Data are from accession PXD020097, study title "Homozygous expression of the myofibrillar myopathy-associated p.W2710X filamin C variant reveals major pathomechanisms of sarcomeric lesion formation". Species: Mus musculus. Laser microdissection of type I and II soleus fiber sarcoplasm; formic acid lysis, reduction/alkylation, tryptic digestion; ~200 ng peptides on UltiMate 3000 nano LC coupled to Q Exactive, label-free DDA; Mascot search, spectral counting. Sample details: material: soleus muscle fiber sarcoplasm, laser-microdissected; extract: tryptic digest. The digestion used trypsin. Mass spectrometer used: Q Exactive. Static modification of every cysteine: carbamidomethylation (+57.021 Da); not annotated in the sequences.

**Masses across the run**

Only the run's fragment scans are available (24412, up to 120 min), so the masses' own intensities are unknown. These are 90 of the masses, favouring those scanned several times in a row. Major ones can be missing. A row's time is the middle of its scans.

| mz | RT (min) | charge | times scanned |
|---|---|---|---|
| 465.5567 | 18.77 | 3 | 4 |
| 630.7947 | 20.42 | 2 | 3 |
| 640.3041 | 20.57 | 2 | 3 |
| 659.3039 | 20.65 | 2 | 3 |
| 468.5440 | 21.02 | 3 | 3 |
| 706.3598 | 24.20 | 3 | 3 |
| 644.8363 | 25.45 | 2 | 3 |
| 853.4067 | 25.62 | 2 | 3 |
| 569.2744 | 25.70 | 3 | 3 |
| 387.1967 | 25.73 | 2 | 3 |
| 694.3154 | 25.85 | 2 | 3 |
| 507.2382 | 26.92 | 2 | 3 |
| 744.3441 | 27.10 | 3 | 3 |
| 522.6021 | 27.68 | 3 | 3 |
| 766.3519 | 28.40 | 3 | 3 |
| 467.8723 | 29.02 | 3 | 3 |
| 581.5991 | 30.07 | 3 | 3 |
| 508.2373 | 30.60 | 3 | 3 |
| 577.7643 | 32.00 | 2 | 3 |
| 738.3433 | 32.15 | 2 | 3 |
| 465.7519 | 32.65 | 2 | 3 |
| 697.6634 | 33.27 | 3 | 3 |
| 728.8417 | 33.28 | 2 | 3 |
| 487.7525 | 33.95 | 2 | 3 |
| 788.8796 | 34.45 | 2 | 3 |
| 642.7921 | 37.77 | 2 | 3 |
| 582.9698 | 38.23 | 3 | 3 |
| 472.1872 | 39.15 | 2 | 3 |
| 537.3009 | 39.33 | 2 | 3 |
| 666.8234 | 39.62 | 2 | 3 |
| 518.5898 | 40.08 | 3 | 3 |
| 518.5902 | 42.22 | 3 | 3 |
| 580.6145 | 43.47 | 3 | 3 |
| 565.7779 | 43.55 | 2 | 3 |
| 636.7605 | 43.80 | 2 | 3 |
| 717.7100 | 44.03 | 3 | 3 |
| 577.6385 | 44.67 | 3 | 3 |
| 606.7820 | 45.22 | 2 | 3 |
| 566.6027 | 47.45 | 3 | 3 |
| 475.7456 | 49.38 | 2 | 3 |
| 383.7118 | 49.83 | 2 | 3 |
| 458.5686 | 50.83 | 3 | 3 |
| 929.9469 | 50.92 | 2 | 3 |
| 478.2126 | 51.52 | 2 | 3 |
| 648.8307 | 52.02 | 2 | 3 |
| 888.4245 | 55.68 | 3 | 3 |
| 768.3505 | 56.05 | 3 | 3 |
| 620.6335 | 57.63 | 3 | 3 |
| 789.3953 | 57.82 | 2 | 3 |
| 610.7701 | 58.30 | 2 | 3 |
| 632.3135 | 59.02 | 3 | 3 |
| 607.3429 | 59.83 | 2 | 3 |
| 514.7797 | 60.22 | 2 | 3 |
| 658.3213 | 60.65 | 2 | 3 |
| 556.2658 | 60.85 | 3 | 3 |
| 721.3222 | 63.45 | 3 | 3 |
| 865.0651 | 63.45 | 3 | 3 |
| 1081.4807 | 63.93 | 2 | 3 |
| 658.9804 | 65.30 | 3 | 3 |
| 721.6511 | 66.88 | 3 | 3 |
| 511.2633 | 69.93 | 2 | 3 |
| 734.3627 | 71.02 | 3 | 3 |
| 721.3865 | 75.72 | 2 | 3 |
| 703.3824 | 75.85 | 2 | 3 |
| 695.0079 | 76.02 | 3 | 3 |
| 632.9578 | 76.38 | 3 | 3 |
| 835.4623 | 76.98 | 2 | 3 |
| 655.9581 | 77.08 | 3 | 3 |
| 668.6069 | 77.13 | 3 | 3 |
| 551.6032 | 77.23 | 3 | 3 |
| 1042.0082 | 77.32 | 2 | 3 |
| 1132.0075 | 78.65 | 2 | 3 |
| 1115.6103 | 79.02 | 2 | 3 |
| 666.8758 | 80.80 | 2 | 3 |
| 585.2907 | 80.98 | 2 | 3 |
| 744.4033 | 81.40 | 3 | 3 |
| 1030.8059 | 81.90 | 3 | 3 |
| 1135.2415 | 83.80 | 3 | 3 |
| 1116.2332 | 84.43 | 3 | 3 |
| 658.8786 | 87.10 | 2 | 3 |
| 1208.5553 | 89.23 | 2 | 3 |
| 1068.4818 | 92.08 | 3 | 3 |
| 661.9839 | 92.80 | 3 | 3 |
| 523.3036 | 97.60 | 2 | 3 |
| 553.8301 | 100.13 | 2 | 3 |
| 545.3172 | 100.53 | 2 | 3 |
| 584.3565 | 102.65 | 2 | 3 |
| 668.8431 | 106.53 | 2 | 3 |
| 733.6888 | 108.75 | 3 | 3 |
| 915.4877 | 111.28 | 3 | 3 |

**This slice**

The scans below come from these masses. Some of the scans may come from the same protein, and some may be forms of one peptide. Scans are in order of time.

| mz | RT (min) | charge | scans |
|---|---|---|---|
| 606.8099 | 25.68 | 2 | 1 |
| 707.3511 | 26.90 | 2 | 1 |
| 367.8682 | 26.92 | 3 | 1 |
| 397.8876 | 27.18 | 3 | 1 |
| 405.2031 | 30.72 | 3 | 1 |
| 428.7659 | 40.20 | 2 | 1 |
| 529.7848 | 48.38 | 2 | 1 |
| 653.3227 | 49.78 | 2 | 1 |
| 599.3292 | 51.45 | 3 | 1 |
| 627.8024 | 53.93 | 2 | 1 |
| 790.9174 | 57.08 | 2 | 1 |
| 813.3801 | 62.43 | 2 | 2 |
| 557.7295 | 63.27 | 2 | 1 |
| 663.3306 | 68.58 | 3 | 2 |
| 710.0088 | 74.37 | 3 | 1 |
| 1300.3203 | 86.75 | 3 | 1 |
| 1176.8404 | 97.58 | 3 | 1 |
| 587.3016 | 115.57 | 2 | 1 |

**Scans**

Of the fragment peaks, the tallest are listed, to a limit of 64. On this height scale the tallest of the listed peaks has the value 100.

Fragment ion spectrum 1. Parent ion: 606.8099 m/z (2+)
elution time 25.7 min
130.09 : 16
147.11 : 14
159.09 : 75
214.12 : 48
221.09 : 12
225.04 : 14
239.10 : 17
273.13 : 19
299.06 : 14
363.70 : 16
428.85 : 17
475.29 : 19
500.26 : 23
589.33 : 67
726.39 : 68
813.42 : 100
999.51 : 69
Peak identities:
mz,ion
130.09,y1-NH3+
147.11,y1+
159.09,imm(W)
214.12,b2+
363.70,y7++
475.29,y5+
500.26,y9++
589.33,y6+
726.39,y7+
813.42,y8+
999.51,y9+
Candidate: VNWSHNGTGIK
Match confidence: confident, 99%
Source protein: Myomesin-1 (Myom1, Q62234)

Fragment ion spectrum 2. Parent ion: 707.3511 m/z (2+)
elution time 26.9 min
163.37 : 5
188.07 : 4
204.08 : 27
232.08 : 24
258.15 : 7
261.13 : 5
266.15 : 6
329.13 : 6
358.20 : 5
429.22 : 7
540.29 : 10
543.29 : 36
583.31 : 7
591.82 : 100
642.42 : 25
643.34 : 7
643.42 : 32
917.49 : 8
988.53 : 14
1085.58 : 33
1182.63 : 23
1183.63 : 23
Peak identities:
mz,ion
204.08,a2+
232.08,b2+
258.15,y2-NH3+
266.15,internal APP
329.13,b3+
429.22,internal PPAY
540.29,y4+
543.29,y9++
583.31,y10-NH3++
591.82,y10++
917.49,y7+
988.53,y8+
1085.58,y9+
1182.63,y10+
1183.63,y10+ 13C
Candidate: CAPPAYLTHQQK
Match confidence: fairly confident, 90%
Source protein: NADH dehydrogenase [ubiquinone] 1 beta subcomplex subunit 9 (Ndufb9, Q9CQJ8)

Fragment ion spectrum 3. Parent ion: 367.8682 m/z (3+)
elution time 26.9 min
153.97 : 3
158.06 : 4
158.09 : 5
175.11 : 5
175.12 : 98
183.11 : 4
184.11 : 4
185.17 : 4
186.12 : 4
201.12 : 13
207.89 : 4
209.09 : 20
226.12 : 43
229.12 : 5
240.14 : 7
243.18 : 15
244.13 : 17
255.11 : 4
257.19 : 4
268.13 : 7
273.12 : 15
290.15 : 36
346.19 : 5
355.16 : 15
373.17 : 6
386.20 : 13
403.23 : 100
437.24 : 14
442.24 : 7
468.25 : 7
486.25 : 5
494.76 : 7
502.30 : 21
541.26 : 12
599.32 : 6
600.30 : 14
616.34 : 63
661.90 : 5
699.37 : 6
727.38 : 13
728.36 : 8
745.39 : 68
Peak identities:
mz,ion
158.09,y1-NH3+
175.12,y1+
201.12,a2+
229.12,b2+
244.13,internal DK
273.12,y2-NH3+
290.15,y2+
355.16,internal DKE-H2O
373.17,internal DKE
386.20,y3-NH3+
403.23,y3+
437.24,y7++
468.25,b4-H2O+
494.76,y8++
502.30,y4+
599.32,y5-NH3+
600.30,b5+
616.34,y5+
699.37,b6+
727.38,y6-H2O+
728.36,y6-NH3+
745.39,y6+
Candidate: LDKENVLDR
Match confidence: confident, 99%
Source protein: Tropomyosin alpha-3 chain (Tpm3, P21107)

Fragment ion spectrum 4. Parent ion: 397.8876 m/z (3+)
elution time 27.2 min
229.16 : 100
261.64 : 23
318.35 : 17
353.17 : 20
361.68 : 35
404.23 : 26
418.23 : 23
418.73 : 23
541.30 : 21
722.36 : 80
Peak identities:
mz,ion
229.16,y2+
261.64,b5++
353.17,b7-NH3++
361.68,b7++
418.23,b8++
418.73,b8++ 13C
722.36,b7+
Candidate: KGQHAAEIQPL
Match confidence: fairly confident, 85%
Source protein: Myoglobin (Mb, P04247)

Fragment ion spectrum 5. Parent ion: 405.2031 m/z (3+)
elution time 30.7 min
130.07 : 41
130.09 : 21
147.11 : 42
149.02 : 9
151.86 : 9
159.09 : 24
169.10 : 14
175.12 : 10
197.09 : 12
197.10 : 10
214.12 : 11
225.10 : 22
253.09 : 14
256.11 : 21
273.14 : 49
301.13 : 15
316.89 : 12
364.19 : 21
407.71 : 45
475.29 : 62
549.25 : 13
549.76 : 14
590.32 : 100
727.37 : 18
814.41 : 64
Compared with scan 1, the neutral mass is about 0.98 Da heavier. The peaks in common include that scan's b2+, y1+ and y5+. Moved by the same mass, divided by the ion's charge: that scan's y6+ to 590.32, y7+ to 727.37, y7++ to 364.19, y8+ to 814.41.
Peak identities:
mz,ion
130.09,y1-NH3+
147.11,y1+
159.09,imm(W)
197.09,b2-NH3+
197.10,internal SH-CO
214.12,b2+
225.10,internal SH
253.09,internal HN[Deamidated]
273.14,internal NW-CO
301.13,internal NW
364.19,y7++
407.71,y8++
475.29,y5+
549.25,y10-NH3++
549.76,y10-NH3++ 13C
590.32,y6+
727.37,y7+
814.41,y8+
Candidate: VNWSHN[Deamidated]GTGIK
Match confidence: confident, 99%
Source protein: Myomesin-1 (Myom1, Q62234)

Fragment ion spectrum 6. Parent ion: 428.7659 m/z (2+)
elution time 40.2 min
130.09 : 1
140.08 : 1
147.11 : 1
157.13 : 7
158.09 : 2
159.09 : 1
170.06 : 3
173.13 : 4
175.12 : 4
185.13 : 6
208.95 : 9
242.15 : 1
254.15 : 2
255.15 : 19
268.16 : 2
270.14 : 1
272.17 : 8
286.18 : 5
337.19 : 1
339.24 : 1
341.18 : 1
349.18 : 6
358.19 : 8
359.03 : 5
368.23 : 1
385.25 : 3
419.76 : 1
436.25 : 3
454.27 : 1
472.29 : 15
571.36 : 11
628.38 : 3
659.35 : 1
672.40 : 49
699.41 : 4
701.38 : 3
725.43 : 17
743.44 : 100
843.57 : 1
Peak identities: none made
Candidate: none found

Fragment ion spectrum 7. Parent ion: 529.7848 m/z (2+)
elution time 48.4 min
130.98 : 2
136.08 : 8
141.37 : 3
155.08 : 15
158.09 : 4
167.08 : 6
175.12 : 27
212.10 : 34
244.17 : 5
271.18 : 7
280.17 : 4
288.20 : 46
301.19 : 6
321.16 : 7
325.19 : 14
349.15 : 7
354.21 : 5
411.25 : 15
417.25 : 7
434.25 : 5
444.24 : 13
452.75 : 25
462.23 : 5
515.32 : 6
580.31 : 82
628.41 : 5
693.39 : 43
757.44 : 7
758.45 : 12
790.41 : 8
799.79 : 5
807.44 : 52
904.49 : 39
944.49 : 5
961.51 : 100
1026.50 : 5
Peak identities:
mz,ion
136.08,imm(Y)
155.08,b2+
158.09,y1-NH3+
175.12,y1+
212.10,internal PN
271.18,y2-NH3+
288.20,y2+
325.19,internal PNI
349.15,b4-NH3+
417.25,y3+
444.24,y7-NH3++
452.75,y7++
462.23,b5-NH3+
580.31,y4+
693.39,y5+
790.41,y6-NH3+
807.44,y6+
904.49,y7+
944.49,y8-NH3+
961.51,y8+
Candidate: PGPNIYELR
Match confidence: confident, 99%
Source protein: Protein NipSnap homolog 2 (Nipsnap2, O55126)

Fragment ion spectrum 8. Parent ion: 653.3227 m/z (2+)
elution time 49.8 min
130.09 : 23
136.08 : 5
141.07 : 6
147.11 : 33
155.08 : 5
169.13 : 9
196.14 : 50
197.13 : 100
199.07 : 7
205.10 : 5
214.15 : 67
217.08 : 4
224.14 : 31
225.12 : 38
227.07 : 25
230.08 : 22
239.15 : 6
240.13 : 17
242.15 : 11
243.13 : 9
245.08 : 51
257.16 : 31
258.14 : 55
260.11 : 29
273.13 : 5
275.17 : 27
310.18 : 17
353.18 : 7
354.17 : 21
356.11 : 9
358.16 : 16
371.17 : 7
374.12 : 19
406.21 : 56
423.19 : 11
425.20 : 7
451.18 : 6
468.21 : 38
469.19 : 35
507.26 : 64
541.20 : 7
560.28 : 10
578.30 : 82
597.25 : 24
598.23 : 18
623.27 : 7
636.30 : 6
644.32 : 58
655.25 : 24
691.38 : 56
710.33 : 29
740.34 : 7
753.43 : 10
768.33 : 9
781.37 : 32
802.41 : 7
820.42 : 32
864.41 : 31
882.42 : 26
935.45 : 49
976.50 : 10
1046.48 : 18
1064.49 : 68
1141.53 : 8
Peak identities:
mz,ion
130.09,y1-NH3+
147.11,y1+
214.15,a2+
217.08,internal ED-CO
224.14,b2-H2O+
225.12,b2-NH3+
227.07,internal ED-H2O
242.15,b2+
243.13,internal LE
245.08,internal ED
257.16,y2-H2O+
258.14,y2-NH3+
260.11,internal MQ
275.17,y2+
353.18,b3-H2O+
354.17,b3-NH3+
356.11,internal EDE-H2O
358.16,internal LED
374.12,internal EDE
406.21,y3+
468.21,b4-H2O+
469.19,b4-NH3+
507.26,y4+
560.28,y5-H2O+
578.30,y5+
597.25,b5-H2O+
598.23,b5-NH3+
644.32,parent-H2O++
691.38,y6+
710.33,b6-H2O+
781.37,b7-H2O+
802.41,y7-H2O+
820.42,y7+
882.42,b8-H2O+
935.45,y8+
1046.48,y9-H2O+
1064.49,y9+
1141.53,b10-H2O+
Candidate: QLEDELATMQK
Match confidence: confident, 99%
Source protein: Tropomyosin alpha-3 chain (Tpm3, P21107)

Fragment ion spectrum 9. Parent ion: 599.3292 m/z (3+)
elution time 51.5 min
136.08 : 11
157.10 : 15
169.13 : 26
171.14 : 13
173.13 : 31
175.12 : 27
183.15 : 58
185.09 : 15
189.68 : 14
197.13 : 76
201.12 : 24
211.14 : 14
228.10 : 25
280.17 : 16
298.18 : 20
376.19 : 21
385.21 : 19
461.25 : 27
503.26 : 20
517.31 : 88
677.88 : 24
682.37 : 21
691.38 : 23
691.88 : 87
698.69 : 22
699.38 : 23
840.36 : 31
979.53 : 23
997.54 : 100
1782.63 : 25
Peak identities: none made
Candidate: unidentified

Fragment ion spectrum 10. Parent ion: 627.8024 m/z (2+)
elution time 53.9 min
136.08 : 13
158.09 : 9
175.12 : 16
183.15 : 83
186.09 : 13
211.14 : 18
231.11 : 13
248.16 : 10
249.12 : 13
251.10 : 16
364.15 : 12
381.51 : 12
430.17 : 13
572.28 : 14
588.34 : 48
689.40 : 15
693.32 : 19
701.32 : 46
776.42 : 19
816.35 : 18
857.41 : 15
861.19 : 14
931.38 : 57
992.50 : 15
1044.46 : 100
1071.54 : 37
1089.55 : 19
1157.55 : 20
Peak identities:
mz,ion
136.08,imm(Y)
158.09,y1-NH3+
175.12,y1+
183.15,a2+
211.14,b2+
364.15,internal EAY
572.28,y4+
701.32,y5+
816.35,y6+
931.38,y7+
1044.46,y8+
1157.55,y9+
Candidate: PLLDDEAYYR
Match confidence: confident, 99%
Source protein: Carnitine O-palmitoyltransferase 1, muscle isoform (Cpt1b, Q924X2)

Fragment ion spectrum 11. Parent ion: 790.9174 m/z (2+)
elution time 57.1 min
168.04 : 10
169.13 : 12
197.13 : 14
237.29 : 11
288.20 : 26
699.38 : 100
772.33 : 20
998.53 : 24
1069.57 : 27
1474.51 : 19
Peak identities:
mz,ion
169.13,internal PV-CO
197.13,internal PV
699.38,y6+
998.53,y9+
1069.57,y10+
Candidate: VSEPVAALDPAEK[Formyl]AR
Match confidence: doubtful, 35%
Source protein: Myomesin-1 (Myom1, Q62234), if the peptide is right

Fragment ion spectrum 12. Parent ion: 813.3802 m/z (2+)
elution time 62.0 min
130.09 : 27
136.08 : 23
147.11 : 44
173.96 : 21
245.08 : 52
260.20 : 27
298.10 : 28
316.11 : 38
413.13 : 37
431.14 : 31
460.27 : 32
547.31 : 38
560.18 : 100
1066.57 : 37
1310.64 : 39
Peak identities:
mz,ion
130.09,y1-NH3+
136.08,imm(Y)
147.11,y1+
245.08,internal ED
260.20,y2+
298.10,b3-H2O+
316.11,b3+
413.13,b4-H2O+
431.14,b4+
460.27,y4+
547.31,y5+
560.18,b5+
1066.57,y9+
1310.64,y11+
Candidate: [Formyl]-GTEDELDKYSEALK
Match confidence: fairly confident, 90%
Source protein: Tropomyosin alpha-3 chain (Tpm3, P21107) (or a close relative)

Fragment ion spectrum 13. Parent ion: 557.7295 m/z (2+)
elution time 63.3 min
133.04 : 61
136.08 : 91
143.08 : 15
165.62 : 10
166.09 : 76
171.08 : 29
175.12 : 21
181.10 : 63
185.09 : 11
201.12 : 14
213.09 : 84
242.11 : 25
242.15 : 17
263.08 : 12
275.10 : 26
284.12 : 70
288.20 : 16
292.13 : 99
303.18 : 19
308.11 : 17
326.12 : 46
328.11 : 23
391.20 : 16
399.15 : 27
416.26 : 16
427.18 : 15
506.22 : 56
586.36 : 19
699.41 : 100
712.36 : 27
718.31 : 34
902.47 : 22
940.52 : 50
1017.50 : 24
Peak identities:
mz,ion
133.04,imm(C(cam))
136.08,imm(Y)
166.09,y1+
275.10,b2-NH3+
284.12,internal PDA
292.13,b2+
308.11,y2-H2O+
326.12,y2+
328.11,internal DPD
391.20,b3+
399.15,internal DPDA
427.18,internal VDPD
506.22,b4+
718.31,b6+
Candidate: YQVDPDACF
Match confidence: confident, 99%
Source protein: Non-selective voltage-gated ion channel VDAC1 (Vdac1, Q60932)

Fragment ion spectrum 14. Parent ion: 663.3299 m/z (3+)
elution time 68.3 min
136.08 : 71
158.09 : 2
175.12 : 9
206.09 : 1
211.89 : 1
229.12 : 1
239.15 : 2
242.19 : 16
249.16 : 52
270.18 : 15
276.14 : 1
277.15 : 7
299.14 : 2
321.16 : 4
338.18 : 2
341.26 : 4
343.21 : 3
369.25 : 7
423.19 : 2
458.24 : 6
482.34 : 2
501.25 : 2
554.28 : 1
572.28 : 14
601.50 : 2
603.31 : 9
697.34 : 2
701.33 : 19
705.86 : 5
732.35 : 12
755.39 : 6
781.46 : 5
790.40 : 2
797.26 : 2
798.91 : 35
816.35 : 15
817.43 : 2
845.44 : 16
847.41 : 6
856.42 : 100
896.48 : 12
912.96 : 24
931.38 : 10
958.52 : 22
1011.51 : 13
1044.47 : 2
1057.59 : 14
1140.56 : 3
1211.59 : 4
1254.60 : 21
Compared with scan 10, this peptide measures about 733.38 Da heavier. Recurring here: scan 10's y1+, y4+, y5+, y6+, y7+ and y8+.
Peak identities:
mz,ion
136.08,imm(Y)
158.09,y1-NH3+
175.12,y1+
229.12,internal LD
249.16,a2+
277.15,b2+
321.16,y2-NH3+
338.18,y2+
343.21,internal SVR
458.24,internal DSVR
501.25,y3+
554.28,internal PLLDD
572.28,y4+
697.34,y11-NH3++
701.33,y5+
705.86,y11++
755.39,y12++
798.91,y13++
816.35,y6+
847.41,y14-H2O++
856.42,y14++
912.96,y15++
931.38,y7+
1044.47,y8+
1254.60,y10+
Candidate: YLDSVRPLLDDEAYYR
Match confidence: confident, 99%
Source protein: Carnitine O-palmitoyltransferase 1, muscle isoform (Cpt1b, Q924X2)

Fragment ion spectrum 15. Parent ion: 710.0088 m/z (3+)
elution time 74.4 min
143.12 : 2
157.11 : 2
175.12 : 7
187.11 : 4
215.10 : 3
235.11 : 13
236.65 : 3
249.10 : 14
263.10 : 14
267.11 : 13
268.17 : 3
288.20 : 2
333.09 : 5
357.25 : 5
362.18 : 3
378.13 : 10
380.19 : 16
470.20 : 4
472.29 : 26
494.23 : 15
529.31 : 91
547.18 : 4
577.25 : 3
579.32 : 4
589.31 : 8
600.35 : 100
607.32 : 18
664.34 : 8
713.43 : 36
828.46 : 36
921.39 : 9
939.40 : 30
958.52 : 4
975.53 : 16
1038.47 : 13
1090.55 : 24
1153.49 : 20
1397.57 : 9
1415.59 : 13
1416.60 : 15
Peak identities:
mz,ion
157.11,y1-H2O+
175.12,y1+
187.11,internal DV-CO
215.10,internal DV
235.11,internal DF-CO
236.65,y4++
249.10,b2-H2O+
263.10,internal DF
267.11,b2+
288.20,y2+
333.09,internal GCD
362.18,b3-H2O+
378.13,internal DFD
380.19,b3+
470.20,b8++
472.29,y4+
494.23,b4+
529.31,y5+
577.25,b10++
579.32,a5+
589.31,b5-H2O+
600.35,y6+
607.32,b5+
664.34,b6+
713.43,y7+
828.46,y8+
921.39,b8-H2O+
939.40,b8+
975.53,y9+
1038.47,b9+
1090.55,y10+
1153.49,b10+
1397.57,b12-H2O+
1415.59,b12+
1416.60,b12+ 13C
Candidate: EHINLGCDVDFDIAGPSIR
Match confidence: confident, 99%
Source protein: Non-selective voltage-gated ion channel VDAC1 (Vdac1, Q60932)

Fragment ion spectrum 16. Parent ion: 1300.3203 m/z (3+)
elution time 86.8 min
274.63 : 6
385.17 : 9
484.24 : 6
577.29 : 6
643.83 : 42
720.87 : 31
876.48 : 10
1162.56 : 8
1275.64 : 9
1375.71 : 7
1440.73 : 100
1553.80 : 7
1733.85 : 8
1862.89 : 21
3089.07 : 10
Peak identities:
mz,ion
385.17,internal PTEG
484.24,internal PTEGV
577.29,y5+
643.83,y12++
720.87,y14++
876.48,y8+
1162.56,b11+
1275.64,b12+
1440.73,y14+
1553.80,y15+
1733.85,b16+
1862.89,b17+
Candidate: SHPSAPWTGQIIVTEEEPTEGVIPGPPTDLSVTEATR
Match confidence: fairly confident, 90%
Source protein: Myomesin-1 (Myom1, Q62234)

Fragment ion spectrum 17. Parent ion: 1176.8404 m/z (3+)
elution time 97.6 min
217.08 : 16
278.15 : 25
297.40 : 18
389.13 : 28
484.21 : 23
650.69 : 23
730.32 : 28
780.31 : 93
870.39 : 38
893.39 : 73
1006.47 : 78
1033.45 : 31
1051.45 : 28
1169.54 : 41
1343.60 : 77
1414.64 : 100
Peak identities:
mz,ion
217.08,internal TD
278.15,y2+
389.13,internal GTDD
730.32,b7+
780.31,y6+
870.39,b9-H2O+
893.39,y7+
1006.47,y8+
1033.45,b10-H2O+
1051.45,b10+
1169.54,y9+
1343.60,y11+
1414.64,y12+
Candidate: DLGTDDLGTYSCDVTDTDGIASSYLIDEEEMK
Match confidence: fairly confident, 90%
Source protein: Myomesin-1 (Myom1, Q62234)

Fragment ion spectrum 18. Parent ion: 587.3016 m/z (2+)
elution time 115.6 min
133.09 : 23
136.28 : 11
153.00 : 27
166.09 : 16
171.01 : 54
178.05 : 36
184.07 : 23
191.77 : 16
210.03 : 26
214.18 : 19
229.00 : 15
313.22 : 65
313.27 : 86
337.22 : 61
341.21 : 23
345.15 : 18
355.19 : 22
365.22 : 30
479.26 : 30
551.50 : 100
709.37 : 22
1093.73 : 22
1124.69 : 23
Peak identities: none made
Candidate: no reliable match

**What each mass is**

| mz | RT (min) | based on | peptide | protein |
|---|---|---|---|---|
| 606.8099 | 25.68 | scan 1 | VNWSHNGTGIK | Myom1 |
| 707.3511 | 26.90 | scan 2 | CAPPAYLTHQQK | Ndufb9 |
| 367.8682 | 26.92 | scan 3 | LDKENVLDR | Tpm3 |
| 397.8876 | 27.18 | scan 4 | KGQHAAEIQPL | Mb |
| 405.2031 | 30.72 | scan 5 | VNWSHN[Deamidated]GTGIK | Myom1 |
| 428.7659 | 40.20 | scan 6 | unknown | - |
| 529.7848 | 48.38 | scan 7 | PGPNIYELR | Nipsnap2 |
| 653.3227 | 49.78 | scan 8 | QLEDELATMQK | Tpm3 |
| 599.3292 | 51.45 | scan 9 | unknown | - |
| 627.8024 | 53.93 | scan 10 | PLLDDEAYYR | Cpt1b |
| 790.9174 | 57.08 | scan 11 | VSEPVAALDPAEK[Formyl]AR (only a guess) | Myom1, if the peptide is right |
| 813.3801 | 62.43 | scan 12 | [Formyl]-GTEDELDKYSEALK | Tpm3 (or a close relative) |
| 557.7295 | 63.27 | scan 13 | YQVDPDACF | Vdac1 |
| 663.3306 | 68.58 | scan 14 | YLDSVRPLLDDEAYYR | Cpt1b |
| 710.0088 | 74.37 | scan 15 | EHINLGCDVDFDIAGPSIR | Vdac1 |
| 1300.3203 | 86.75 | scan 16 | SHPSAPWTGQIIVTEEEPTEGVIPGPPTDLSVTEATR | Myom1 |
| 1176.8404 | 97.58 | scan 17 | DLGTDDLGTYSCDVTDTDGIASSYLIDEEEMK | Myom1 |
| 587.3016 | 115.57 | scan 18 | unknown | - |

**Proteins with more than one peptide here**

- Scans 1, 5, 16 and 17: 3 peptides of Myomesin-1 (Myom1, Q62234). These scans cover residues 595-631, 1181-1212 and 1472-1482 of its 1667 residues. Scan 11 may belong here too.
- Scans 3, 8 and 12: 3 peptides of Tropomyosin alpha-3 chain (Tpm3, P21107). These scans cover residues 14-22, 39-49 and 53-66 of its 285 residues. 1 of the peptides could also come from a close relative.
- Scans 10 and 14: 2 peptides of Carnitine O-palmitoyltransferase 1, muscle isoform (Cpt1b, Q924X2). These scans cover residues 188-203 of its 772 residues.
- Scans 13 and 15: 2 peptides of Non-selective voltage-gated ion channel VDAC1 (Vdac1, Q60932). These scans cover residues 134-152 and 238-246 of its 296 residues.